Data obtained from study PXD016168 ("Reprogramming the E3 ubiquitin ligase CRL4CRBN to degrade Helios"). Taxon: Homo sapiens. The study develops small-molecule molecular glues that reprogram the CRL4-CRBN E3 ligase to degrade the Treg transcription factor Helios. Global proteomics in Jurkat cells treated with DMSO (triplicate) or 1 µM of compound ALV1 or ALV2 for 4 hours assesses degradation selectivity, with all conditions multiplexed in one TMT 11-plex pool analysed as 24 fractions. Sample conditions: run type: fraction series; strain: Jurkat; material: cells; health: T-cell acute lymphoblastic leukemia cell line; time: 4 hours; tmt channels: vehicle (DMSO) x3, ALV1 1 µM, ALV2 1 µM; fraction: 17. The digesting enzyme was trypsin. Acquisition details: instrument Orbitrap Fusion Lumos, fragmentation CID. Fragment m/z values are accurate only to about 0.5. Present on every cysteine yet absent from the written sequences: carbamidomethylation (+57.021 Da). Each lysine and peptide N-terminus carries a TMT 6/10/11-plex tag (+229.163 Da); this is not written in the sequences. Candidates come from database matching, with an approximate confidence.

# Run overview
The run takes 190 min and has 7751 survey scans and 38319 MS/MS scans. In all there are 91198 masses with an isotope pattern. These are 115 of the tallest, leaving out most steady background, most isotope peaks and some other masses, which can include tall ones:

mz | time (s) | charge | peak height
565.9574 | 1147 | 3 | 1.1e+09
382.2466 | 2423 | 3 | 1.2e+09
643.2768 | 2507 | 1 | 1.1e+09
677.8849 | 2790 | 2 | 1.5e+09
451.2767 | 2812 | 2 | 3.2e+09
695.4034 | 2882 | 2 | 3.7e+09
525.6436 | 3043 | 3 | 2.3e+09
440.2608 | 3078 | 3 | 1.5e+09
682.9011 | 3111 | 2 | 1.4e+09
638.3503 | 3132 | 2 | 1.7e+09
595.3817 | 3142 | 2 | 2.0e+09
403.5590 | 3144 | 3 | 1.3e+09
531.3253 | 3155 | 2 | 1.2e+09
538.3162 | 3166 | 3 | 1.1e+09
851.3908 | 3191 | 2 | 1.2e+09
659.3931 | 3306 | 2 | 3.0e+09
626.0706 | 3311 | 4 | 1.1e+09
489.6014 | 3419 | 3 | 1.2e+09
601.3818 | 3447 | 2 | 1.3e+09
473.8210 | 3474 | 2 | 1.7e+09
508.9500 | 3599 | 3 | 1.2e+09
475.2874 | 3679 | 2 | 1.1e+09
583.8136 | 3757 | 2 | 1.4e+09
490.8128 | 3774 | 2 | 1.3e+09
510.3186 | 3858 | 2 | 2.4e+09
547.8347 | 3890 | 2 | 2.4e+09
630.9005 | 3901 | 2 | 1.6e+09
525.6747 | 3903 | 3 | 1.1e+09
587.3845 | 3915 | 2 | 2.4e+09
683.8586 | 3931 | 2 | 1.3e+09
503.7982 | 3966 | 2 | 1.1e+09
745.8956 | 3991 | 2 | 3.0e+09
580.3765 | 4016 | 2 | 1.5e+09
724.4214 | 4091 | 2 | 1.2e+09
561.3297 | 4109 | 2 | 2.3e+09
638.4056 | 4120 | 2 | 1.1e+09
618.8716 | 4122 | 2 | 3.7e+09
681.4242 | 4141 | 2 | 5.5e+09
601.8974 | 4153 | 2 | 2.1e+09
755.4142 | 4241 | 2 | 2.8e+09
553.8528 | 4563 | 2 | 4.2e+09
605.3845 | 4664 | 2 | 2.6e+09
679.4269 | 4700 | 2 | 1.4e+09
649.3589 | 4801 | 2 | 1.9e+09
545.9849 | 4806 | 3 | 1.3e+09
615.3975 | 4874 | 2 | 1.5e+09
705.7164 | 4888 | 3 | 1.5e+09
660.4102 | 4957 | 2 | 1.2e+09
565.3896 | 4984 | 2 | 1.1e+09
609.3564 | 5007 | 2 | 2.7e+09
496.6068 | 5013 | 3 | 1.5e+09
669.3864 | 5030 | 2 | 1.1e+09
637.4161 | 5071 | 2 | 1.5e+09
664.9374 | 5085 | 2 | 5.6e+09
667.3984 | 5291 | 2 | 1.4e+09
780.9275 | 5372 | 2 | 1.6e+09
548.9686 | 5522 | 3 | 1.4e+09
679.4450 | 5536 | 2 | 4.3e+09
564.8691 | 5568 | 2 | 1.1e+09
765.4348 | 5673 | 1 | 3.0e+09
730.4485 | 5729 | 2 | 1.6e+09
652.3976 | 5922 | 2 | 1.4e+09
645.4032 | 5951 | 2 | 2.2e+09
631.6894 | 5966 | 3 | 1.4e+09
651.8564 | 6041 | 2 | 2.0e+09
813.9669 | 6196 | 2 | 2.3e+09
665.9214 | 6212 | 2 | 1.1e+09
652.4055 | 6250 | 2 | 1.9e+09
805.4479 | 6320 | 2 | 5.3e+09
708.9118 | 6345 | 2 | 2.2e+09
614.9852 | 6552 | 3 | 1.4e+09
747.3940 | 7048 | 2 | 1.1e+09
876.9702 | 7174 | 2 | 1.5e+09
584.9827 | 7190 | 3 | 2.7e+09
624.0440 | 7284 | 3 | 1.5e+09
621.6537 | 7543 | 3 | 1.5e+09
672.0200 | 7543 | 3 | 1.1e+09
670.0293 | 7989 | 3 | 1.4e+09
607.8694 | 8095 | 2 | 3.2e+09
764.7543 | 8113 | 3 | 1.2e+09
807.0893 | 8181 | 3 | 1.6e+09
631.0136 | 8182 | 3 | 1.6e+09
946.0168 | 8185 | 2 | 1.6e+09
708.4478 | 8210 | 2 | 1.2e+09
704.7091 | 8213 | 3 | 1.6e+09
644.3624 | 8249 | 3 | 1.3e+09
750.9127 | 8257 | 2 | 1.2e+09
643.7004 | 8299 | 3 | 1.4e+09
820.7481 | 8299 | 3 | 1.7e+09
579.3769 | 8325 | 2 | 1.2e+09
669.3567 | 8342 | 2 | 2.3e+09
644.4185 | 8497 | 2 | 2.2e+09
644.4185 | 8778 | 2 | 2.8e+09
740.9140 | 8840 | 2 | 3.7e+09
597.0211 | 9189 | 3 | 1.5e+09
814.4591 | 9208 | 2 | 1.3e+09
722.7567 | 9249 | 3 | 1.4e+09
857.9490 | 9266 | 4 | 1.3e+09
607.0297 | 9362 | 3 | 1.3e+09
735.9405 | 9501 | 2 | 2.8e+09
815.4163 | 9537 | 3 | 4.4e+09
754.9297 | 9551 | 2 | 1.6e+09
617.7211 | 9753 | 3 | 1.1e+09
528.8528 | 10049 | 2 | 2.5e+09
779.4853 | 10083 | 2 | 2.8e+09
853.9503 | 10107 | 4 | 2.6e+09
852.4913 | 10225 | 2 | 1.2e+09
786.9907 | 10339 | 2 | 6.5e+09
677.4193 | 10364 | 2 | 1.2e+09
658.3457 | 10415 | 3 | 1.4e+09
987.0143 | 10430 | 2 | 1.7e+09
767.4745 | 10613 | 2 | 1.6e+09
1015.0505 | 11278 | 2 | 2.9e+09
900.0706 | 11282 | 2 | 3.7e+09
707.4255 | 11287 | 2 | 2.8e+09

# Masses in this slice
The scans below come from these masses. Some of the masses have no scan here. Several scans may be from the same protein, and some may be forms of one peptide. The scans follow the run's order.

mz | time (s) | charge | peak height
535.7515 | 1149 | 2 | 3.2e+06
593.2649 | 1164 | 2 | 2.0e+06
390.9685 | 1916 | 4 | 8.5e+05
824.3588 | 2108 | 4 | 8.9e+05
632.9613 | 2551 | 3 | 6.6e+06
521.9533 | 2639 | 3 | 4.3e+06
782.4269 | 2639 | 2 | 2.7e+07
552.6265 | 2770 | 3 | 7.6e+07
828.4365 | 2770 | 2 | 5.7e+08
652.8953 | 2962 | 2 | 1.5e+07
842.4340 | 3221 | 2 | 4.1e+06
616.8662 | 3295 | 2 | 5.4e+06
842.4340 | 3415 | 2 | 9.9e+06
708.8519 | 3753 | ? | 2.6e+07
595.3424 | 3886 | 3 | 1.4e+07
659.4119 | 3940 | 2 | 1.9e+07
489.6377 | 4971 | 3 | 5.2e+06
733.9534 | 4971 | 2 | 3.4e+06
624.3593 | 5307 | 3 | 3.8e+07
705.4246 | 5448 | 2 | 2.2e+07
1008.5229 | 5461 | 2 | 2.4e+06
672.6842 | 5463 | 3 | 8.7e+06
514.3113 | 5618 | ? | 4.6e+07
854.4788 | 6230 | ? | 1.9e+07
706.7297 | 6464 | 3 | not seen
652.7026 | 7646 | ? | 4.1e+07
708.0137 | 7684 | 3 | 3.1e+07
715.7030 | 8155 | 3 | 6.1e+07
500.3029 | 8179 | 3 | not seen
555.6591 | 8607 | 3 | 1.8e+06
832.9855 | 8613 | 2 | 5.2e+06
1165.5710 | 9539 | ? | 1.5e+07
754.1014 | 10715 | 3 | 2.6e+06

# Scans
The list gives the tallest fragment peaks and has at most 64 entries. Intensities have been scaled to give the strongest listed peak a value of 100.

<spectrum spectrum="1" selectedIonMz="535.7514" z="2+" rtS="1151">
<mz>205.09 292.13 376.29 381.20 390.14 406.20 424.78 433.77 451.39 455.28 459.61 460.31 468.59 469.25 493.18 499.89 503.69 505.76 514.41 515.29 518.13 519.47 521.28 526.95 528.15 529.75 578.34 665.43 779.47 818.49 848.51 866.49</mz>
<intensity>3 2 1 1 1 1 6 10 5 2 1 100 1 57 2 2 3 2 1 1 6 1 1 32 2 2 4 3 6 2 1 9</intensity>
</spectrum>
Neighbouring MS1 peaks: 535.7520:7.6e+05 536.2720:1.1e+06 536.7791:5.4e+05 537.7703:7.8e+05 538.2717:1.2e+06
Ions assigned: 205.09 (y2 +AD) | 292.13 (y3 +S) | 493.18 (y5 +SN) | 578.34 (b3 +SNF) | 665.43 (b4 +S) | 779.47 (b5 +N) | 866.49 (b6 +S) | 526.95 (precursor-H2O++)
Leading candidate: SNFSNSAD
ID confidence: 0.85
Source protein: Chromobox protein homolog 5 (CBX5, P45973)

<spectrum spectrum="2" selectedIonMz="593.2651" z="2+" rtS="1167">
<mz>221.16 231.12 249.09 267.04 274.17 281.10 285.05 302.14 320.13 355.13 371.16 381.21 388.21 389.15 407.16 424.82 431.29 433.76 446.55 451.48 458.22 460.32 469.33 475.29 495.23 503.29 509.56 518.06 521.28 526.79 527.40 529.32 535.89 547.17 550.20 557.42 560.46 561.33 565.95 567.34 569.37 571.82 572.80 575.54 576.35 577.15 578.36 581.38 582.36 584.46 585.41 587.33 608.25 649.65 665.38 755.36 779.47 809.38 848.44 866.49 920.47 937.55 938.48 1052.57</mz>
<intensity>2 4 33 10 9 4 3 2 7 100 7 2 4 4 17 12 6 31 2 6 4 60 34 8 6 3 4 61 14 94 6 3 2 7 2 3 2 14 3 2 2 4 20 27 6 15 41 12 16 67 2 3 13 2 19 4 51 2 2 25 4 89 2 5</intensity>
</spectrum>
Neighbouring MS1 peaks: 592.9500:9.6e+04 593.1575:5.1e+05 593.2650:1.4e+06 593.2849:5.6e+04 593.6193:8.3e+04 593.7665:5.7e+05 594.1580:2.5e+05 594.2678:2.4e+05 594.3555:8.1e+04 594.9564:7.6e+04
Against scan 1, this peptide measures about 115.03 Da heavier. The peaks in common include that scan's b3, b4, b5 and b6. Shifted by that mass: scan 1's y2 to 320.13 (y3 here), y3 to 407.16 (y4 here), y5 to 608.25 (y6 here).
Ions assigned: 249.09 (y2 +DD) | 320.13 (y3 +A) | 407.16 (y4 +S) | 521.28 (y5 +N) | 608.25 (y6 +S) | 755.36 (y7 +F) | 431.29 (b2 +SN) | 578.36 (b3 +F) | 665.38 (b4 +S) | 779.47 (b5 +N) | 866.49 (b6 +S) | 937.55 (b7 +A) | 1052.57 (b8 +D) | 231.12 (y2-H2O) | 302.14 (y3-H2O) | 503.29 (y5-H2O) | 560.46 (b3-H2O) | 561.33 (b3-NH3) | 848.44 (b6-H2O) | 920.47 (b7-NH3) | 584.46 (precursor-H2O++) | 938.48 (b7 isotope)
Leading candidate: SNFSNSADD
ID confidence: 0.99
Source protein: Chromobox protein homolog 5 (CBX5, P45973)

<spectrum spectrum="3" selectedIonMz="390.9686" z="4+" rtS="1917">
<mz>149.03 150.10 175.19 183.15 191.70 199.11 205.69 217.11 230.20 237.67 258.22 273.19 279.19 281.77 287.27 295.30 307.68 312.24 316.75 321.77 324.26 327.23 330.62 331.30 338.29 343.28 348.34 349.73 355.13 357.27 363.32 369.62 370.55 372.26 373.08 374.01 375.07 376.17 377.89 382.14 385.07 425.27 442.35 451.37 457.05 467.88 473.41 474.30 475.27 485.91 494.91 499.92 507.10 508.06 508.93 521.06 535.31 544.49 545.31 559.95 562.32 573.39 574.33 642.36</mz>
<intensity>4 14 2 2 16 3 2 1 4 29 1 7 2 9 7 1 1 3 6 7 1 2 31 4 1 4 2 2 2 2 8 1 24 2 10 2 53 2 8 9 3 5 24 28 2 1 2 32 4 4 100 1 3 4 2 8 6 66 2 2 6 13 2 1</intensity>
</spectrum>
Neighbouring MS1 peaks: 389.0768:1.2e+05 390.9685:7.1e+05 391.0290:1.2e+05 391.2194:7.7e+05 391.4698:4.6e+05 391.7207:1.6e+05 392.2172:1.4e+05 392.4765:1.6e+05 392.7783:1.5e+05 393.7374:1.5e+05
Ions assigned: 175.19 (y1 +R) | 312.24 (y2 +H) | 425.27 (y3 +I) | 562.32 (y4 +H) | 281.77 (y4++) | 451.37 (y7++ +EPI) | 494.91 (y8++ +S) | 544.49 (y9++ +V) | 474.30 (b2 +PM(+15.99)) | 237.67 (b2++) | 573.39 (b3 +V) | 442.35 (y7-H2O++) | 330.62 (y8+++ or b4++) | 475.27 (b2 isotope) | 574.33 (b3 isotope)
Leading candidate: PM(+15.99)VSEPIHIHR
ID confidence: 0.99
Source protein: Inositol hexakisphosphate and diphosphoinositol-pentakisphosphate kinase 2 (PPIP5K2, O43314)

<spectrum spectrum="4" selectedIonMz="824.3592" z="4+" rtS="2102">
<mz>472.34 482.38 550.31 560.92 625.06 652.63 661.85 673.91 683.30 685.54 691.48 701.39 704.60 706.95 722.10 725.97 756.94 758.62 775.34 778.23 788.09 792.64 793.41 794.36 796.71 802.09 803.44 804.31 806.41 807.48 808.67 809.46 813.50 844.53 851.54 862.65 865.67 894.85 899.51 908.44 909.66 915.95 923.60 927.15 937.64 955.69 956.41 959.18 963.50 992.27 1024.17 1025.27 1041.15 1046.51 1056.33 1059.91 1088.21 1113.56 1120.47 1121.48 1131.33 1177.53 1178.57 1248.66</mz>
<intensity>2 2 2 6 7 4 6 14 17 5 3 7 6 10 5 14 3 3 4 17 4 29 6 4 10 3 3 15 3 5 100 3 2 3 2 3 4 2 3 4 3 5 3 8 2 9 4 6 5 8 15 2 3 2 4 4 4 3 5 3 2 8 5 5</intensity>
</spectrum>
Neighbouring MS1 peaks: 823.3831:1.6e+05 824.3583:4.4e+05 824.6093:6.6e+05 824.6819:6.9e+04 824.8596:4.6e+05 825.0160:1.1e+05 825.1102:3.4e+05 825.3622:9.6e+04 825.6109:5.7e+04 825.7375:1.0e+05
Ions assigned: 550.31 (y4) | 908.44 (y7 +DNE) | 1120.47 (y9 +PD) | 1177.53 (y10 +G) | 1248.66 (y11 +A) | 778.23 (y20+++) | 701.39 (b5) | 963.50 (b7 +M(+15.99)D) | 927.15 (b14++) | 955.69 (b15++ +G) | 1024.17 (b16++ +H) | 706.95 (b17+++ +A) | 725.97 (b18+++ +G) | 796.71 (b20+++ +PD) | 775.34 (y6-H2O) | 683.30 (b16+++ or b5-H2O) | 1121.48 (y9 isotope) | 1178.57 (y10 isotope)
Leading candidate: EGGIDM(+15.99)DAFQEREEGHAGPDDNEEVM(+15.99)R
ID confidence: 0.99
Source protein: General transcription factor IIE subunit 1 (GTF2E1, P29083)

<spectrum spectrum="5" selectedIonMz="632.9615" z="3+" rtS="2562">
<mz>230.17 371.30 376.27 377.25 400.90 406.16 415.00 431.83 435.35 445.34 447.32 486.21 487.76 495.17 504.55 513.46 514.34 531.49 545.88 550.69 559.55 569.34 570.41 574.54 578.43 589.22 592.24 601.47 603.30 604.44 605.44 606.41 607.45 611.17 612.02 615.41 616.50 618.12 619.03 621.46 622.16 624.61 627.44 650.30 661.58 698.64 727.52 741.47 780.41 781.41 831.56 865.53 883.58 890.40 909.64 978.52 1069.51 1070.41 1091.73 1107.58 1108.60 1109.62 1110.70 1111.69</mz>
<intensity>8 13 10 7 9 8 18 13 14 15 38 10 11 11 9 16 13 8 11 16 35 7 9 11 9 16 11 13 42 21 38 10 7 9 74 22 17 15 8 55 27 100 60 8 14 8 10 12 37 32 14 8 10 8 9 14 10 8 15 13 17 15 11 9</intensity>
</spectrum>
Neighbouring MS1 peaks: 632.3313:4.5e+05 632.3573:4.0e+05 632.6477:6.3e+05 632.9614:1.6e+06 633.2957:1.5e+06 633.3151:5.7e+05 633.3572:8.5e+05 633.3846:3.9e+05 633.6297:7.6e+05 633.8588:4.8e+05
Ions assigned: 569.34 (y4) | 780.41 (y6 +PN) | 1069.51 (y8 +CE) | 741.47 (b4) | 371.30 (b4++) | 415.00 (b5++ +S) | 495.17 (b6++ +C) | 559.55 (b7++ +E) | 1070.41 (y8 isotope)
Leading candidate: FINHSCEPNCFSR
ID confidence: 0.75
Source protein: Histone-lysine N-methyltransferase 2B (KMT2B, Q9UMN6), if the peptide is right

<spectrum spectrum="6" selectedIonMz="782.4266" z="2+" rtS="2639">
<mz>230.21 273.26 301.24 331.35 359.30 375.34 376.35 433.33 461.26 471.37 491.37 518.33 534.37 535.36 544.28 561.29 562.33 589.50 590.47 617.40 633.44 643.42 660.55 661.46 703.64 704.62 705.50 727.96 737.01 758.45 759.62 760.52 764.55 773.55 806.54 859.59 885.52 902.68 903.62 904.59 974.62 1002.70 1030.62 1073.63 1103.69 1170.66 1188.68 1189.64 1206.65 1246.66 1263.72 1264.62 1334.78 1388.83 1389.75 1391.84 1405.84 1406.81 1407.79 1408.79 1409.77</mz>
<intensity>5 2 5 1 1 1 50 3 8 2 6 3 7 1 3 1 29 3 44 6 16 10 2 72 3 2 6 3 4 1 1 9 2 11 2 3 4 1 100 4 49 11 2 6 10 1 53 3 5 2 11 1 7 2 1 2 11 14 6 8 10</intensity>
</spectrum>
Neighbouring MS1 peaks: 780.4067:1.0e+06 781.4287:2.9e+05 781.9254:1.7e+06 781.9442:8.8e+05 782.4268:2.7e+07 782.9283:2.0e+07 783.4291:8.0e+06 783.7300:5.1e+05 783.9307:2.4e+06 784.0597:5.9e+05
Ions assigned: 376.35 (y1 +K) | 491.37 (y2 +D) | 590.47 (y3 +V) | 705.50 (y4 +D) | 806.54 (y5 +T) | 903.62 (y6 +P) | 1002.70 (y7 +V) | 1103.69 (y8 +T) | 1263.72 (y9 +C) | 301.24 (b1 +A) | 461.26 (b2 +C) | 562.33 (b3 +T) | 661.46 (b4 +V) | 758.45 (b5 +P) | 859.59 (b6 +T) | 974.62 (b7 +D) | 1073.63 (b8 +V) | 1188.68 (b9 +D) | 885.52 (y6-H2O) | 544.28 (b3-H2O) | 643.42 (b4-H2O) | 1170.66 (b9-H2O) | 273.26 (a1) | 433.33 (a2) | 534.37 (a3) | 633.44 (a4) | 773.55 (precursor-H2O++) | 904.59 (y6 isotope) | 1189.64 (b9 isotope) | 1264.62 (y9 isotope)
Leading candidate: ACTVPTDVDK
ID confidence: 0.99
Source protein: Inorganic pyrophosphatase (PPA1, Q15181)

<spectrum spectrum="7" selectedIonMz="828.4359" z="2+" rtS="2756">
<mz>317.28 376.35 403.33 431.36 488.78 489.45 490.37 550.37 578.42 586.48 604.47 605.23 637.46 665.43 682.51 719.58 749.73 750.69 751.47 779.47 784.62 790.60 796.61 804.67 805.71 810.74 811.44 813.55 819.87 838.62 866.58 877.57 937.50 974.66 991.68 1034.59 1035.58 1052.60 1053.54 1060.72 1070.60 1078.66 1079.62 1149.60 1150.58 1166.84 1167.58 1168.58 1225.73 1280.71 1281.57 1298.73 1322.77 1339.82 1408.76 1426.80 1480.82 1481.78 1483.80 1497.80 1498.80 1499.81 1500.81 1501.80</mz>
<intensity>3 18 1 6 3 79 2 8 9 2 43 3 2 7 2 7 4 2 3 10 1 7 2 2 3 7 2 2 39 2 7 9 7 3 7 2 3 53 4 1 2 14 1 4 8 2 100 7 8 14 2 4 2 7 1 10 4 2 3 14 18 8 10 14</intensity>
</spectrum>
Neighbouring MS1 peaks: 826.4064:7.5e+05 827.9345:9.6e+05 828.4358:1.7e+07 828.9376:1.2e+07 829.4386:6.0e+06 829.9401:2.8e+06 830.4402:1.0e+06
Against scan 2, the neutral mass is about 470.34 Da heavier. The peaks in common include that scan's b2, b3, b4, b5, b6, b7 and b8. Shifted by that mass: that scan's y2 to 719.58 (y4 here), y3 to 790.60 (y5 here), y4 to 877.57 (y6 here), y5 to 991.68 (y7 here), y6 to 1078.66 (y8 here).
Ions assigned: 376.35 (y1 +K) | 489.45 (y2 +I) | 604.47 (y3 +D) | 719.58 (y4 +D) | 790.60 (y5 +A) | 877.57 (y6 +S) | 991.68 (y7 +N) | 1078.66 (y8 +S) | 1225.73 (y9 +F) | 1339.82 (y10 +N) | 317.28 (b1 +S) | 431.36 (b2 +N) | 578.42 (b3 +F) | 665.43 (b4 +S) | 779.47 (b5 +N) | 866.58 (b6 +S) | 937.50 (b7 +A) | 1052.60 (b8 +D) | 1167.58 (b9 +D) | 1280.71 (b10 +I) | 586.48 (y3-H2O) | 974.66 (y7-NH3) | 1322.77 (y10-NH3) | 1034.59 (b8-H2O) | 1035.58 (b8-NH3) | 1149.60 (b9-H2O) | 1150.58 (b9-NH3) | 403.33 (a2) | 550.37 (a3) | 751.47 (a5) | 819.87 (precursor-H2O++) | 490.37 (y2 isotope) | 1053.54 (b8 isotope) | 1079.62 (y8 isotope) | 1168.58 (b9 isotope) | 1281.57 (b10 isotope)
Leading candidate: SNFSNSADDIK
ID confidence: 0.99
Source protein: Chromobox protein homolog 5 (CBX5, P45973)

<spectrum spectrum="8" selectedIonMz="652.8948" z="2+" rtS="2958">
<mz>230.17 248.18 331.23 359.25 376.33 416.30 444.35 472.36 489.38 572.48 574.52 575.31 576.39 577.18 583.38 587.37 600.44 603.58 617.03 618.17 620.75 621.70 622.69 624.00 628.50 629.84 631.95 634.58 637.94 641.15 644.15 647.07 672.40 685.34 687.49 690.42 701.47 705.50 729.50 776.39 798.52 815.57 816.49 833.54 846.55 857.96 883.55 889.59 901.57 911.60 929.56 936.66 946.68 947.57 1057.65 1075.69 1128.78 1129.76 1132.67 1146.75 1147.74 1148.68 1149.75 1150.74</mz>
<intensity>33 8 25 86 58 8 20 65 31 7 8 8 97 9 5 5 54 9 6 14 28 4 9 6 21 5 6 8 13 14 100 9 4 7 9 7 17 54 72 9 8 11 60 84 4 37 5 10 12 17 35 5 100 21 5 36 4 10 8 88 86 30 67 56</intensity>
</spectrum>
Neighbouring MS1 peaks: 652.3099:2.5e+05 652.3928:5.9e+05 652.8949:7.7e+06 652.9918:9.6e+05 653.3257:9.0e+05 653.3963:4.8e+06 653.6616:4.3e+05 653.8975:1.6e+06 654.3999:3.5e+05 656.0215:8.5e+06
Ions assigned: 376.33 (y1 +K) | 489.38 (y2 +L) | 576.39 (y3 +S) | 705.50 (y4 +E) | 833.54 (y5 +Q) | 946.68 (y6 +I) | 359.25 (b1 +E) | 472.36 (b2 +I) | 600.44 (b3 +Q) | 729.50 (b4 +E) | 816.49 (b5 +S) | 929.56 (b6 +L) | 687.49 (y4-H2O) | 815.57 (y5-H2O) | 583.38 (b3-NH3) | 798.52 (b5-H2O) | 911.60 (b6-H2O) | 331.23 (a1) | 444.35 (a2) | 572.48 (a3) | 701.47 (a4) | 901.57 (a6) | 644.15 (precursor-H2O++) | 947.57 (y6 isotope)
Leading candidate: EIQESLK
ID confidence: 0.99
Source protein: Kinetochore protein Nuf2 (NUF2, Q9BZD4) (or a close relative)

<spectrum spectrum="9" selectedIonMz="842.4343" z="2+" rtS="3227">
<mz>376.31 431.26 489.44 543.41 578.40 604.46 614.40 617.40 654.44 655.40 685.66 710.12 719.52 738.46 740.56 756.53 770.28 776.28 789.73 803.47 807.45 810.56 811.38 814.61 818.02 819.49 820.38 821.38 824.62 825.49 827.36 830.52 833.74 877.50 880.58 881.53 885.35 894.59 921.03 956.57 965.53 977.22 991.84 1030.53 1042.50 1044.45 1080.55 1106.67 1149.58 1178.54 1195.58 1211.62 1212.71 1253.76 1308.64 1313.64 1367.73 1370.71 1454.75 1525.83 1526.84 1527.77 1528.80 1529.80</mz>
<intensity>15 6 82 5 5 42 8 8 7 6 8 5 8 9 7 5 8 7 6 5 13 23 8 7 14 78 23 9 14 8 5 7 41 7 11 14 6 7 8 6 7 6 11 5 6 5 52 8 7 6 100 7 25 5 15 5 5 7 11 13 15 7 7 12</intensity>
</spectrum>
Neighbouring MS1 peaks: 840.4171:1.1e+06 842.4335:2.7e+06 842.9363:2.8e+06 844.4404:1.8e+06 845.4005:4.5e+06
Compared with scan 7, the neutral mass is about 28.00 Da heavier. The peaks in common include that scan's b2, b3, y1, y2, y3 and y4. Shifted by that mass: scan 7's b5 to 807.45, b6 to 894.59, b7 to 965.53, b8 to 1080.55, b9 to 1195.58.
Ions assigned: 376.31 (y1 +K) | 489.44 (y2 +I) | 604.46 (y3 +D) | 719.52 (y4 +D) | 1106.67 (y8) | 1253.76 (y9 +F) | 1367.73 (y10 +N) | 431.26 (b2 +SN) | 578.40 (b3 +F) | 807.45 (b5 +S(+27.99)N) | 894.59 (b6 +S) | 965.53 (b7 +A) | 1080.55 (b8 +D) | 1195.58 (b9 +D) | 1308.64 (b10 +I) | 1178.54 (b9-NH3) | 833.74 (precursor-H2O++)
Leading candidate: SNFS(+27.99)NSADDIK
ID confidence: 0.90
Source protein: Chromobox protein homolog 5 (CBX5, P45973)

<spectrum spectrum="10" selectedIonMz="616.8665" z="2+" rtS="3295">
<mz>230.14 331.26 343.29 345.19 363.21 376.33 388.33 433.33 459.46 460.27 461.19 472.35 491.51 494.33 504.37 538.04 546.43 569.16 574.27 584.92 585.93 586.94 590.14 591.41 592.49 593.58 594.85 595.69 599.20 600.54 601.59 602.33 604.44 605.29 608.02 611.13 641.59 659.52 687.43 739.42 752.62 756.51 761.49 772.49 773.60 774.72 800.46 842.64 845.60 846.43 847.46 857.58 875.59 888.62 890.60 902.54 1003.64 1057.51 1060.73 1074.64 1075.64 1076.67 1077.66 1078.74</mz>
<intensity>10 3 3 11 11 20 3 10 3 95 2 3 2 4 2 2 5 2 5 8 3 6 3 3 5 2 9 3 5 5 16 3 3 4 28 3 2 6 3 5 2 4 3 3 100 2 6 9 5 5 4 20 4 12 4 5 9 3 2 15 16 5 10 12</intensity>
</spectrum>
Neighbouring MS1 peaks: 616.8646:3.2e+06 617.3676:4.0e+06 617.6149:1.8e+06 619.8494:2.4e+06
Ions assigned: none
Leading candidate: no confident match

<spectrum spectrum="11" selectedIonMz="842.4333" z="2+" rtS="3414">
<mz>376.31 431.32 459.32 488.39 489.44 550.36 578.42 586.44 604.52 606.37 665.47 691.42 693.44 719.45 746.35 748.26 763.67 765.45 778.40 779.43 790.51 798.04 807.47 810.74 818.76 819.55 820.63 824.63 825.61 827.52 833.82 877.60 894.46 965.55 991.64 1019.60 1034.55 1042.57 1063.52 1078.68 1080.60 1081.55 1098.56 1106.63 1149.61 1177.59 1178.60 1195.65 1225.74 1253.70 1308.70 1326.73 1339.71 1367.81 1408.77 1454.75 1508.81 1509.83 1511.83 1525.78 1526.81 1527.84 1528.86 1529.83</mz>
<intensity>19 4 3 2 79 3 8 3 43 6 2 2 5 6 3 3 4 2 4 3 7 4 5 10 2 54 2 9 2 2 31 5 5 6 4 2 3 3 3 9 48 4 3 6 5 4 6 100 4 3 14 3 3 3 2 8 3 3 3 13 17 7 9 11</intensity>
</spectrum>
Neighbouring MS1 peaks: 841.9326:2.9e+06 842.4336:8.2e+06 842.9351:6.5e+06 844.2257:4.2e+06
Ions assigned: none
Leading candidate: no reliable match

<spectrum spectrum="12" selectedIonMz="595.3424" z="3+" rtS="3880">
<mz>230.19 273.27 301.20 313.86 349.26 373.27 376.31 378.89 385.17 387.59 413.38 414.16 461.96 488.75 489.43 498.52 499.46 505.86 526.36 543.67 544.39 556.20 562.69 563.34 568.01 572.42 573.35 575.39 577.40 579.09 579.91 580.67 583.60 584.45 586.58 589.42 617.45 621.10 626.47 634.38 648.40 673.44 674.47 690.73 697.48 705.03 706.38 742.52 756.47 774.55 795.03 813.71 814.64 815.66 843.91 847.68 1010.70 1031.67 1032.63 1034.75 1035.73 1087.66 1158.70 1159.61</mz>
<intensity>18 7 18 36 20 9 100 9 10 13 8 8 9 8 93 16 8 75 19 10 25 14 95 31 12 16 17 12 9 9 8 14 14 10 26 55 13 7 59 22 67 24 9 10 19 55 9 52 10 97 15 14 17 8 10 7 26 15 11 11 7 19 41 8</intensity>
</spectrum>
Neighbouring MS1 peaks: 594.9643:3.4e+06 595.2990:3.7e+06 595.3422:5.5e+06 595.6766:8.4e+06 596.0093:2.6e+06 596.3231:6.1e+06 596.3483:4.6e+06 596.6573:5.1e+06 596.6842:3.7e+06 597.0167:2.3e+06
Ions assigned: 376.31 (y1 +K) | 489.43 (y2 +L) | 626.47 (y3 +H) | 313.86 (y3++) | 697.48 (y4 +A) | 349.26 (y4++) | 1010.70 (y7 +PSE) | 505.86 (y7++) | 742.52 (y11++) | 301.20 (b1 +A) | 526.36 (b3 +PQ) | 673.44 (b4 +F) | 774.55 (b5 +T) | 1087.66 (b8 +PSE) | 544.39 (b8++) | 1158.70 (b9 +A) | 648.40 (b10++ +H) | 705.03 (b11++ +L) | 621.10 (y9-H2O++) | 756.47 (b5-H2O) | 273.27 (a1) | 589.42 (precursor-H2O+++) | 674.47 (b4 isotope) | 1159.61 (b9 isotope)
Leading candidate: APQFTPSEAHLK
ID confidence: 0.99
Source protein: Histone-lysine N-methyltransferase 2B (KMT2B, Q9UMN6)

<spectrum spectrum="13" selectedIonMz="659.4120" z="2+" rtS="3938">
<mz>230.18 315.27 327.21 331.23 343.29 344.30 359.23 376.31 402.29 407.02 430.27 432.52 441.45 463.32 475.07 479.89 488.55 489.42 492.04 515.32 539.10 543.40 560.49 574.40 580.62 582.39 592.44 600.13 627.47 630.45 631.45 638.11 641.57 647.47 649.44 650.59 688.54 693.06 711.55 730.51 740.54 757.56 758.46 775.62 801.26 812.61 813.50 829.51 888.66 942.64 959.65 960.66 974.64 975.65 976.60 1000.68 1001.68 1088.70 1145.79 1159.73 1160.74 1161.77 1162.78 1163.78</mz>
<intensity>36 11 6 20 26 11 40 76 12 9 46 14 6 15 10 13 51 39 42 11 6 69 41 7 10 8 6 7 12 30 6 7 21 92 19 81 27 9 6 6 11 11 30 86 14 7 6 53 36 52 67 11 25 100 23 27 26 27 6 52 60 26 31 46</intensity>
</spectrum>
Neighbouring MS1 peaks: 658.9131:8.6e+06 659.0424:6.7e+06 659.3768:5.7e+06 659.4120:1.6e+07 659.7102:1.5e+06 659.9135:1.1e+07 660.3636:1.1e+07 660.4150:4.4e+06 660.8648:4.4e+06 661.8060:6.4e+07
Ions assigned: 376.31 (y1 +K) | 489.42 (y2 +L) | 560.49 (y3 +A) | 688.54 (y4 +Q) | 775.62 (y5 +S) | 888.66 (y6 +L) | 959.65 (y7 +A) | 359.23 (b1 +E) | 430.27 (b2 +A) | 543.40 (b3 +L) | 630.45 (b4 +S) | 758.46 (b5 +Q) | 829.51 (b6 +A) | 942.64 (b7 +L) | 757.56 (y5-H2O) | 740.54 (b5-H2O) | 812.61 (b6-NH3) | 331.23 (a1) | 402.29 (a2) | 515.32 (a3) | 730.51 (a5) | 650.59 (precursor-H2O++) | 631.45 (b4 isotope) | 960.66 (y7 isotope)
Leading candidate: EALSQALK
ID confidence: 0.99
Source protein: Nuclear exosome regulator NRDE2 (NRDE2, Q9H7Z3)

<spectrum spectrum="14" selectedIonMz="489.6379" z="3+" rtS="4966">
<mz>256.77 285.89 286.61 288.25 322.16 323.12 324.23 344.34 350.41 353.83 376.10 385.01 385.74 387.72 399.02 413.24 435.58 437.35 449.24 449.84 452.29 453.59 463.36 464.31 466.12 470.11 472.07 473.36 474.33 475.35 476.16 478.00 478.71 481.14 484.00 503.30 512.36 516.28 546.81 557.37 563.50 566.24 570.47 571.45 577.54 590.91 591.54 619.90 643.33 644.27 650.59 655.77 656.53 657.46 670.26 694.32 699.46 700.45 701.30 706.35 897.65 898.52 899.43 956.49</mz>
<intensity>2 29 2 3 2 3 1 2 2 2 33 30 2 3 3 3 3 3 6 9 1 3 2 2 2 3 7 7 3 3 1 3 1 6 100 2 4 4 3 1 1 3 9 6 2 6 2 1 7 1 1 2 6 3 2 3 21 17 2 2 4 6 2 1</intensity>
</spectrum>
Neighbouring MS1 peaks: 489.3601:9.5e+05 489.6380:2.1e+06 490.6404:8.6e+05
Ions assigned: 376.10 (y1 +K) | 473.36 (y2 +P) | 570.47 (y3 +P) | 285.89 (y3++) | 385.01 (y5++ +PT) | 699.46 (b5) | 350.41 (b5++) | 897.65 (b7 +PT) | 484.00 (precursor-H2O+++)
Leading candidate: LADVAPTPPK
ID confidence: 0.95
Source protein: Histone-lysine N-methyltransferase 2B (KMT2B, Q9UMN6)

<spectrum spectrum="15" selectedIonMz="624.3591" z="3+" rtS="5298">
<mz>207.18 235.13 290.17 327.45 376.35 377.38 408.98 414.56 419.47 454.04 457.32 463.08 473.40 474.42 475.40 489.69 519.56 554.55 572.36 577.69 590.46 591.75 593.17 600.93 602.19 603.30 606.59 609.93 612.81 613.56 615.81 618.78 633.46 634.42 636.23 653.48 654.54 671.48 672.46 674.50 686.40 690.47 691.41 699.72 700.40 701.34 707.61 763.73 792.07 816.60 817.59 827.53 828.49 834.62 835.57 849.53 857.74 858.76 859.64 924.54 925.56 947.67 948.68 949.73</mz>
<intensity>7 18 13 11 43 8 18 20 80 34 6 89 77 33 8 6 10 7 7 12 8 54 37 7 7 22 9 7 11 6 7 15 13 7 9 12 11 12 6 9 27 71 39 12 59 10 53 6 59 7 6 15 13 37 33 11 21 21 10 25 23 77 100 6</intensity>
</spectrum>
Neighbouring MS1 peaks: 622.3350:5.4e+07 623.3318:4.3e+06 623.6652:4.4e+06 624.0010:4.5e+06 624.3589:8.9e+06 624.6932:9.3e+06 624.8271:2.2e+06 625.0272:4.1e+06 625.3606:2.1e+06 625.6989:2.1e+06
Ions assigned: 376.35 (y1 +K) | 473.40 (y2 +P) | 633.46 (y3 +C) | 690.47 (y4 +G) | 827.53 (y5 +H) | 414.56 (y5++) | 924.54 (y6 +P) | 463.08 (y6++) | 519.56 (y7++ +L) | 600.93 (y8++ +Y) | 457.32 (b2 +VQ) | 671.48 (b4 +LT) | 834.62 (b5 +Y) | 947.67 (b6 +L) | 591.75 (b8++ +PH) | 653.48 (b4-H2O) | 816.60 (b5-H2O) | 618.78 (precursor-H2O+++) | 377.38 (y1 isotope) | 634.42 (y3 isotope) | 691.41 (y4 isotope)
Leading candidate: VQLTYLPHGCPK
ID confidence: 0.99
Source protein: Inositol hexakisphosphate and diphosphoinositol-pentakisphosphate kinase 2 (PPIP5K2, O43314)

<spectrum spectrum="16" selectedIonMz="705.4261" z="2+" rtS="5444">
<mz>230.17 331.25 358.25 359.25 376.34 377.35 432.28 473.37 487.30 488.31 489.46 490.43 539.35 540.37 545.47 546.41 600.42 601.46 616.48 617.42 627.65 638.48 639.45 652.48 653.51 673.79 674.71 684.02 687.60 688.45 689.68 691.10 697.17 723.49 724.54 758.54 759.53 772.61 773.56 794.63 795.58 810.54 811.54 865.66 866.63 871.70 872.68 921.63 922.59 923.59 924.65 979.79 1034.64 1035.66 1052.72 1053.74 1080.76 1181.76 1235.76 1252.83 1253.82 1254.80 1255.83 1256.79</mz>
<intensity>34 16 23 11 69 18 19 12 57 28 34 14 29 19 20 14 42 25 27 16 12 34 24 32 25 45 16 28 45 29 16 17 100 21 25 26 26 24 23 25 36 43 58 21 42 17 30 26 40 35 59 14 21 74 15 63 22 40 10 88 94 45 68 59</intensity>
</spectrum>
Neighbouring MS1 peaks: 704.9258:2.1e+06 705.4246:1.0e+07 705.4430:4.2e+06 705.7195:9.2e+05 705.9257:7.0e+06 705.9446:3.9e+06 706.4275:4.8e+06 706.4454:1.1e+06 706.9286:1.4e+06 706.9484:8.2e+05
Ions assigned: 376.34 (y1 +K) | 489.46 (y2 +I) | 652.48 (y3 +Y) | 723.49 (y4 +A) | 810.54 (y5 +S) | 923.59 (y6 +L) | 1052.72 (y7 +E) | 358.25 (b1 +Q) | 487.30 (b2 +E) | 600.42 (b3 +L) | 758.54 (b5 +SA) | 921.63 (b6 +Y) | 1034.64 (b7 +I) | 377.35 (y1 isotope) | 490.43 (y2 isotope)
Leading candidate: QELSAYIK
ID confidence: 0.99
Source protein: Tetratricopeptide repeat protein 39C (TTC39C, Q8N584)

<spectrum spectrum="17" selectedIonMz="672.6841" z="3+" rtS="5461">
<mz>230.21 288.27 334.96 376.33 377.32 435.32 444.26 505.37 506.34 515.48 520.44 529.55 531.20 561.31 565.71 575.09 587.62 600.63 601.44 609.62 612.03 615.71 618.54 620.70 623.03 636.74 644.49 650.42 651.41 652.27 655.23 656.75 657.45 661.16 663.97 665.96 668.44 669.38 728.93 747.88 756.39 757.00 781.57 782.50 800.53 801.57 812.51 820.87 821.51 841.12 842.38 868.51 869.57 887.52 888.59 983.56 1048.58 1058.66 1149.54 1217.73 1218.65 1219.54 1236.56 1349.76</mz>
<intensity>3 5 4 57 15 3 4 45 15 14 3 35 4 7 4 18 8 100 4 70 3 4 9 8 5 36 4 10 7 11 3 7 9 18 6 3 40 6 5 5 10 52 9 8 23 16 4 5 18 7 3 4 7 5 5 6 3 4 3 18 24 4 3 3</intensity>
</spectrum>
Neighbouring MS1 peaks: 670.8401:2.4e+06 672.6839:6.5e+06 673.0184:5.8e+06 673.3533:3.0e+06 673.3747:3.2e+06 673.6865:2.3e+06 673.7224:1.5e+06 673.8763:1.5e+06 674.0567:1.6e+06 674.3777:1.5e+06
Ions assigned: 376.33 (y1 +K) | 505.37 (y2 +E) | 668.44 (y3 +Y) | 334.96 (y3++) | 781.57 (y4 +I) | 868.51 (y5 +S) | 644.49 (b4) | 800.53 (b6 +GV) | 887.52 (b7 +S) | 444.26 (b7++) | 575.09 (b9++ +CT) | 618.54 (b10++ +S) | 756.39 (b12++ +IY) | 820.87 (b13++ +E) | 650.42 (y3-H2O) | 869.57 (b7-H2O) | 1217.73 (b10-H2O) | 665.96 (b11-H2O++) | 515.48 (b8-H2O++ or b3) | 377.32 (y1 isotope) | 506.34 (y2 isotope) | 669.38 (y3 isotope)
Leading candidate: GLDEGVSCTSIYEK
ID confidence: 0.99
Source protein: Polyamine-transporting ATPase 13A3 (ATP13A3, Q9H7F0)

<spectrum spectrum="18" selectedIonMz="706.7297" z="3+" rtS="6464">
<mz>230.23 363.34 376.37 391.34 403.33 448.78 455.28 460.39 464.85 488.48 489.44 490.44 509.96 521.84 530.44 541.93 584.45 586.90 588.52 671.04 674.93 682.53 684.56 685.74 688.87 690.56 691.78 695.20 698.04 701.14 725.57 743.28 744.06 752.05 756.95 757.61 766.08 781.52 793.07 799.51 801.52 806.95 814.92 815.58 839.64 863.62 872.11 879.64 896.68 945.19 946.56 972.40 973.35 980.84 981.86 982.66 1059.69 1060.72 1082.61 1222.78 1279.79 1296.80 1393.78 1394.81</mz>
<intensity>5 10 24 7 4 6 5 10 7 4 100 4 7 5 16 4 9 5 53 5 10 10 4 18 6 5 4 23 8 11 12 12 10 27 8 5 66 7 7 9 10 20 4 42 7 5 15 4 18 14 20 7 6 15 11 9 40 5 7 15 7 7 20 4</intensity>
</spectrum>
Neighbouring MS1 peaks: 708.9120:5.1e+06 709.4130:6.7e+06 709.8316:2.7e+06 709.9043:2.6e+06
Ions assigned: 376.37 (y1 +K) | 489.44 (y2 +L) | 588.52 (y3 +V) | 725.57 (y4 +H) | 363.34 (y4++) | 839.64 (y5 +N) | 896.68 (y6 +G) | 448.78 (y6++) | 586.90 (y8++ +LY) | 455.28 (b3 +PGA) | 584.45 (b4 +E) | 799.51 (b6 +QS) | 946.56 (b7 +F) | 1222.78 (b9 +LY) | 1279.79 (b10 +G) | 1393.78 (b11 +N) | 766.08 (b12++ +H) | 815.58 (b13++ +V) | 872.11 (b14++ +L) | 879.64 (y6-NH3) | 695.20 (y10-H2O++) | 781.52 (b6-H2O) | 464.85 (b7-H2O++) | 756.95 (b12-H2O++) | 684.56 (a5) | 530.44 (y7++ or b8++) | 1059.69 (y7 or b8) | 701.14 (precursor-H2O+++) | 490.44 (y2 isotope) | 1394.81 (b11 isotope)
Leading candidate: PGAEQSFLYGNHVLK
ID confidence: 0.99
Source protein: 60S ribosome subunit biogenesis protein NIP7 homolog (NIP7, Q9Y221)

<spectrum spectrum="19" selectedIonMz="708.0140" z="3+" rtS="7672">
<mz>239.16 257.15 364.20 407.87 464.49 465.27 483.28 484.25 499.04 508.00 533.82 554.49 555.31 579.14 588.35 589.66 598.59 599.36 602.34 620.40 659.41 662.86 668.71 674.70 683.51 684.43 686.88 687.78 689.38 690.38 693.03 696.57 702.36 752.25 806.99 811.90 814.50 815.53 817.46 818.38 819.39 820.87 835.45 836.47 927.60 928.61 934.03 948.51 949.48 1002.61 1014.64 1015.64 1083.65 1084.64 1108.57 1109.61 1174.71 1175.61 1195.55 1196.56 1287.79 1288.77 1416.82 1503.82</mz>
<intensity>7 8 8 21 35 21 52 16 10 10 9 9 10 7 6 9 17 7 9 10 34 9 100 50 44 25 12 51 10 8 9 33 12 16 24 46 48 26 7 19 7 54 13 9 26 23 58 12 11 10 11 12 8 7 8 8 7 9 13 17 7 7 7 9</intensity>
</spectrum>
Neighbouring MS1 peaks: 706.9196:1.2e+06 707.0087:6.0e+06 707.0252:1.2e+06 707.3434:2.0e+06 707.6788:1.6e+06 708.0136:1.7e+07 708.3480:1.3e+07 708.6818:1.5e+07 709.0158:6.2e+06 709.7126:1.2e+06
Ions assigned: 257.15 (y2 +HT) | 483.28 (y4 +PE) | 620.40 (y5 +H) | 835.45 (y7 +QS) | 948.51 (y8 +L) | 1108.57 (y9 +C) | 1195.55 (y10 +S) | 598.59 (y10++) | 554.49 (b3 +PVQ) | 683.51 (b4 +E) | 814.50 (b5 +M) | 407.87 (b5++) | 927.60 (b6 +L) | 464.49 (b6++) | 1014.64 (b7 +S) | 508.00 (b7++) | 1174.71 (b8 +C) | 1287.79 (b9 +L) | 752.25 (b11++ +QS) | 820.87 (b12++ +H) | 668.71 (b15+++ +PEH) | 239.16 (y2-H2O) | 602.34 (y5-H2O) | 689.38 (y6-H2O) | 817.46 (y7-H2O) | 818.38 (y7-NH3) | 579.14 (b8-H2O++) | 702.36 (precursor-H2O+++) | 484.25 (y4 isotope) | 684.43 (b4 isotope) | 815.53 (b5 isotope) | 819.39 (y7-NH3 isotope) | 836.47 (y7 isotope)
Leading candidate: PVQEMLSCLQSHPEHT
ID confidence: 0.99
Source protein: Glycerol-3-phosphate dehydrogenase 1-like protein (GPD1L, Q8N335)

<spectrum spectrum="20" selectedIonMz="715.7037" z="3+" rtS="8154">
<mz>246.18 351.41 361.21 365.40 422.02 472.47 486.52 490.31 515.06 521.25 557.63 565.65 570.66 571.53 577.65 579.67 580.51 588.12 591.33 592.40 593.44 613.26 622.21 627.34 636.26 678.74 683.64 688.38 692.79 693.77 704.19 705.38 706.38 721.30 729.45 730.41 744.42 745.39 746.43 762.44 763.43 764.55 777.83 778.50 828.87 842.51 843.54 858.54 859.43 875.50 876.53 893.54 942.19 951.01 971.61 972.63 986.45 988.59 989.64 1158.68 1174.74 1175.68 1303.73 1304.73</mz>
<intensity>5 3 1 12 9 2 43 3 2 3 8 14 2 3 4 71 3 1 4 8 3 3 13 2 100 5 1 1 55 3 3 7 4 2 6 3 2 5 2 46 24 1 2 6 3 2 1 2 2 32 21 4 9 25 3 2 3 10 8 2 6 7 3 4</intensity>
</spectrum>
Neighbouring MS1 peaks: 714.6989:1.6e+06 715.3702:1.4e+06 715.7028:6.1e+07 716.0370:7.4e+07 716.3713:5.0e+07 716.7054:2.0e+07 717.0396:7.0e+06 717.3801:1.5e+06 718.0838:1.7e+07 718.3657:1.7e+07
Ions assigned: 246.18 (y2 +AR) | 361.21 (y3 +D) | 490.31 (y4 +E) | 591.33 (y5 +T) | 705.38 (y6 +N) | 762.44 (y7 +G) | 875.50 (y8 +L) | 988.59 (y9 +L) | 1174.74 (y10 +W) | 1303.73 (y11 +E) | 521.25 (b2 +QY) | 592.40 (b3 +A) | 729.45 (b4 +H) | 365.40 (b4++) | 842.51 (b5 +L) | 422.02 (b5++) | 971.61 (b6 +E) | 486.52 (b6++) | 579.67 (b7++ +W) | 636.26 (b8++ +L) | 692.79 (b9++ +L) | 744.42 (y7-H2O) | 745.39 (y7-NH3) | 593.44 (b3 isotope) | 706.38 (y6 isotope) | 730.41 (b4 isotope) | 746.43 (y7-NH3 isotope) | 763.43 (y7 isotope) | 876.53 (y8 isotope)
Leading candidate: QYAHLEWLLGNTEDAR
ID confidence: 0.99
Source protein: Nuclear exosome regulator NRDE2 (NRDE2, Q9H7Z3)

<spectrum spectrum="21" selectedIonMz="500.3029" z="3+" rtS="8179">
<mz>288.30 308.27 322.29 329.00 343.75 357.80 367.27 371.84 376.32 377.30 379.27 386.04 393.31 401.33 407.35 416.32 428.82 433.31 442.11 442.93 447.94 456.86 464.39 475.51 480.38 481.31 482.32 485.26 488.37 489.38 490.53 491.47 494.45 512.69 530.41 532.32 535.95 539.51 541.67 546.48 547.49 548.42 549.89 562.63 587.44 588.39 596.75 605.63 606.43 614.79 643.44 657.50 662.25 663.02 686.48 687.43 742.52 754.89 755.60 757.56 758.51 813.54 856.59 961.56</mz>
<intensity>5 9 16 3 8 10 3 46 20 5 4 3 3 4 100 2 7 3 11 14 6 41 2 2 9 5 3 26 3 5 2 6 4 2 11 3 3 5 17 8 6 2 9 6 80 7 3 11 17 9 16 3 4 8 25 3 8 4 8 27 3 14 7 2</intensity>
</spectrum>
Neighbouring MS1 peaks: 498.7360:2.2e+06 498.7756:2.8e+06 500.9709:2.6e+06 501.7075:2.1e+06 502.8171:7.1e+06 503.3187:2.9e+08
Ions assigned: 288.30 (y2 +LR) | 401.33 (y3 +L) | 530.41 (y4 +E) | 587.44 (y5 +G) | 686.48 (y6 +V) | 343.75 (y6++) | 757.56 (y7 +A) | 379.27 (y7++) | 856.59 (y8 +V) | 428.82 (y8++) | 367.27 (b1 +H) | 480.38 (b2 +L) | 643.44 (b3 +Y) | 322.29 (b3++) | 742.52 (b4 +V) | 371.84 (b4++) | 813.54 (b5 +A) | 407.35 (b5++) | 456.86 (b6++ +V) | 485.26 (b7++ +G) | 549.89 (b8++ +E) | 606.43 (b9++ +L) | 663.02 (b10++ +L) | 588.39 (y5 isotope) | 687.43 (y6 isotope) | 758.51 (y7 isotope)
Leading candidate: HLYVAVGELLR
ID confidence: 0.99
Source protein: General transcription factor IIH subunit 1 (GTF2H1, P32780)

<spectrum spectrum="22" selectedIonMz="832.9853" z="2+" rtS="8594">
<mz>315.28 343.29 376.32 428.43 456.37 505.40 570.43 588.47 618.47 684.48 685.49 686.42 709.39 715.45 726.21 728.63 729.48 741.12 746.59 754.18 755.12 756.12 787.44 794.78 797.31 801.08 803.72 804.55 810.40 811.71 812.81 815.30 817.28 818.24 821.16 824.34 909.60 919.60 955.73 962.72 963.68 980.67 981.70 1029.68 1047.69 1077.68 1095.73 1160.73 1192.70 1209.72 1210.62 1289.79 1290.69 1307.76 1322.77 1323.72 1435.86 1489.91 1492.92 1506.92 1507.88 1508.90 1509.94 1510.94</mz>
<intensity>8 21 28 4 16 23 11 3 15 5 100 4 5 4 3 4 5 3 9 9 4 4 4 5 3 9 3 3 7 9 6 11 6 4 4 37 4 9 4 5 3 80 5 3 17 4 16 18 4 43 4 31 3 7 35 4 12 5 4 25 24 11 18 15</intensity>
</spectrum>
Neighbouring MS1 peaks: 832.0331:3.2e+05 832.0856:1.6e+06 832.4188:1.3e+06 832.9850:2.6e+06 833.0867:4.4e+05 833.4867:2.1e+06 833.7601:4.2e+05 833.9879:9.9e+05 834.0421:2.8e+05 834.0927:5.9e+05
Ions assigned: 376.32 (y1 +K) | 505.40 (y2 +E) | 618.47 (y3 +I) | 746.59 (y4 +Q) | 980.67 (y6 +FS) | 1095.73 (y7 +D) | 1209.72 (y8 +N) | 1322.77 (y9 +I) | 343.29 (b1 +L) | 456.37 (b2 +I) | 570.43 (b3 +N) | 685.49 (b4 +D) | 919.60 (b6 +FS) | 1047.69 (b7 +Q) | 1160.73 (b8 +I) | 1289.79 (b9 +E) | 728.63 (y4-H2O) | 729.48 (y4-NH3) | 962.72 (y6-H2O) | 1077.68 (y7-H2O) | 1192.70 (y8-NH3) | 1029.68 (b7-H2O) | 315.28 (a1) | 428.43 (a2) | 804.55 (a5) | 824.34 (precursor-H2O++) | 686.42 (b4 isotope) | 981.70 (y6 isotope) | 1210.62 (y8 isotope) | 1290.69 (b9 isotope) | 1323.72 (y9 isotope)
Leading candidate: LINDFSQIEK
ID confidence: 0.99
Source protein: Coiled-coil domain-containing protein 152 (CCDC152, Q4G0S7)

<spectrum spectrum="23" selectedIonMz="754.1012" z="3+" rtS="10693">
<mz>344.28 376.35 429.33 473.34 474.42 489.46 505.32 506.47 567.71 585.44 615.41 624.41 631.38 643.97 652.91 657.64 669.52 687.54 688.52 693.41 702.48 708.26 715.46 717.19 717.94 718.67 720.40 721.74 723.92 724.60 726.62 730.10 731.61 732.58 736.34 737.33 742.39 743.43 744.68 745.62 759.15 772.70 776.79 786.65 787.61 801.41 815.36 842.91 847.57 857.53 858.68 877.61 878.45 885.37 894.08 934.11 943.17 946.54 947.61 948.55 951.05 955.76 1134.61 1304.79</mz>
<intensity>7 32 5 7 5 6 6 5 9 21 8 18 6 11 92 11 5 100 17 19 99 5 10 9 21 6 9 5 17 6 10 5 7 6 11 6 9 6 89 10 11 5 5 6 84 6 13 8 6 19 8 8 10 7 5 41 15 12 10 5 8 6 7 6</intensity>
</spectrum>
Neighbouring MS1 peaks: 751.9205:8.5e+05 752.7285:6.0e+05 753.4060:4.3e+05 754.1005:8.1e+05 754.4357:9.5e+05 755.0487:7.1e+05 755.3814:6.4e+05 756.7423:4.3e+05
Ions assigned: 376.35 (y1 +K) | 489.46 (y2 +I) | 687.54 (y4 +PT) | 344.28 (y4++) | 744.68 (y5 +G) | 857.53 (y6 +L) | 429.33 (y6++) | 585.44 (b3 +EII) | 801.41 (b5 +SE) | 948.55 (b6 +M(+15.99)) | 1134.61 (b8 +GE) | 567.71 (b8++) | 624.41 (b9++ +L) | 1304.79 (b10 +G) | 652.91 (b10++) | 702.48 (b11++ +V) | 759.15 (b12++ +L) | 787.61 (b13++ +G) | 669.52 (y4-H2O) | 726.62 (y5-H2O) | 615.41 (b9-H2O++) | 643.97 (b10-H2O++) | 693.41 (b11-H2O++) | 877.61 (b15-H2O++) | 934.11 (b16-H2O++) | 688.52 (y4 isotope) | 745.62 (y5 isotope) | 858.68 (y6 isotope)
Leading candidate: EIISEM(+15.99)GELGVLGPTIK
ID confidence: 0.99
Source protein: Glutaryl-CoA dehydrogenase, mitochondrial (GCDH, Q92947)

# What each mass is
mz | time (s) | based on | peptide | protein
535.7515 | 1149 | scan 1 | SNFSNSAD | CBX5
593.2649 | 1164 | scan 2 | SNFSNSADD | CBX5
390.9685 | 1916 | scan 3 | PM(+15.99)VSEPIHIHR | PPIP5K2
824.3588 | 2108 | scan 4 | EGGIDM(+15.99)DAFQEREEGHAGPDDNEEVM(+15.99)R | GTF2E1
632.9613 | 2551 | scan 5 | FINHSCEPNCFSR (uncertain) | KMT2B, if the peptide is right
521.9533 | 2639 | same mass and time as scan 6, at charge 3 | ACTVPTDVDK | PPA1
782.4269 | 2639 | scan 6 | ACTVPTDVDK | PPA1
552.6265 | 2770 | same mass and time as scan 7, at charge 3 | SNFSNSADDIK | CBX5
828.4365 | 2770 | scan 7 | SNFSNSADDIK | CBX5
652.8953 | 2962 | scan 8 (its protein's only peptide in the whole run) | EIQESLK | NUF2 (or a close relative) (rests on one peptide)
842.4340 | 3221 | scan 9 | SNFS(+27.99)NSADDIK | CBX5
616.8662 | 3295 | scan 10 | unknown | -
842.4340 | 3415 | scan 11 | unknown | -
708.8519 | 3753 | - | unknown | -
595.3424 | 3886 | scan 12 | APQFTPSEAHLK | KMT2B
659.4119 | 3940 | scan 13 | EALSQALK | NRDE2
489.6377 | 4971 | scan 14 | LADVAPTPPK | KMT2B
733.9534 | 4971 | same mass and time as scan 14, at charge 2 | LADVAPTPPK | KMT2B
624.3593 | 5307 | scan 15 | VQLTYLPHGCPK | PPIP5K2
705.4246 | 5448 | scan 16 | QELSAYIK | TTC39C
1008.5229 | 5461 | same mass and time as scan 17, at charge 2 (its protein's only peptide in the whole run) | GLDEGVSCTSIYEK | ATP13A3 (rests on one peptide)
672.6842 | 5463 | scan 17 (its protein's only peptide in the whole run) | GLDEGVSCTSIYEK | ATP13A3 (rests on one peptide)
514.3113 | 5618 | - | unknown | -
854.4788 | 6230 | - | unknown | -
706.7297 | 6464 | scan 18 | PGAEQSFLYGNHVLK | NIP7
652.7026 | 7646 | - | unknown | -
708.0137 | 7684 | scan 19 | PVQEMLSCLQSHPEHT | GPD1L
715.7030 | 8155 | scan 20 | QYAHLEWLLGNTEDAR | NRDE2
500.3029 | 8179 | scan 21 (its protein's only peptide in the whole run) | HLYVAVGELLR | GTF2H1 (rests on one peptide)
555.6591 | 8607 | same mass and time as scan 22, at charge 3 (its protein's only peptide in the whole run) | LINDFSQIEK | CCDC152 (rests on one peptide)
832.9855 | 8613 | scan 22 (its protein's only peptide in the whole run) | LINDFSQIEK | CCDC152 (rests on one peptide)
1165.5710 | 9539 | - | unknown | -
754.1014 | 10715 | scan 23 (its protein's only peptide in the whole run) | EIISEM(+15.99)GELGVLGPTIK | GCDH (rests on one peptide)

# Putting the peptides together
- Scans 1, 2, 7 and 9: 3 peptides of Chromobox protein homolog 5 (CBX5, P45973). These scans cover residues 92-102 of its 191 residues.
- Scans 3 and 15: 2 peptides of Inositol hexakisphosphate and diphosphoinositol-pentakisphosphate kinase 2 (PPIP5K2, O43314). These scans cover residues 479-490 and 950-960 of its 1243 residues.
- Scans 12 and 14: 2 peptides of Histone-lysine N-methyltransferase 2B (KMT2B, Q9UMN6). These scans cover residues 166-175 and 649-660 of its 2715 residues. Scan 5 may belong here too.
- Scans 13 and 20: 2 peptides of Nuclear exosome regulator NRDE2 (NRDE2, Q9H7Z3). These scans cover residues 785-800 and 985-992 of its 1164 residues.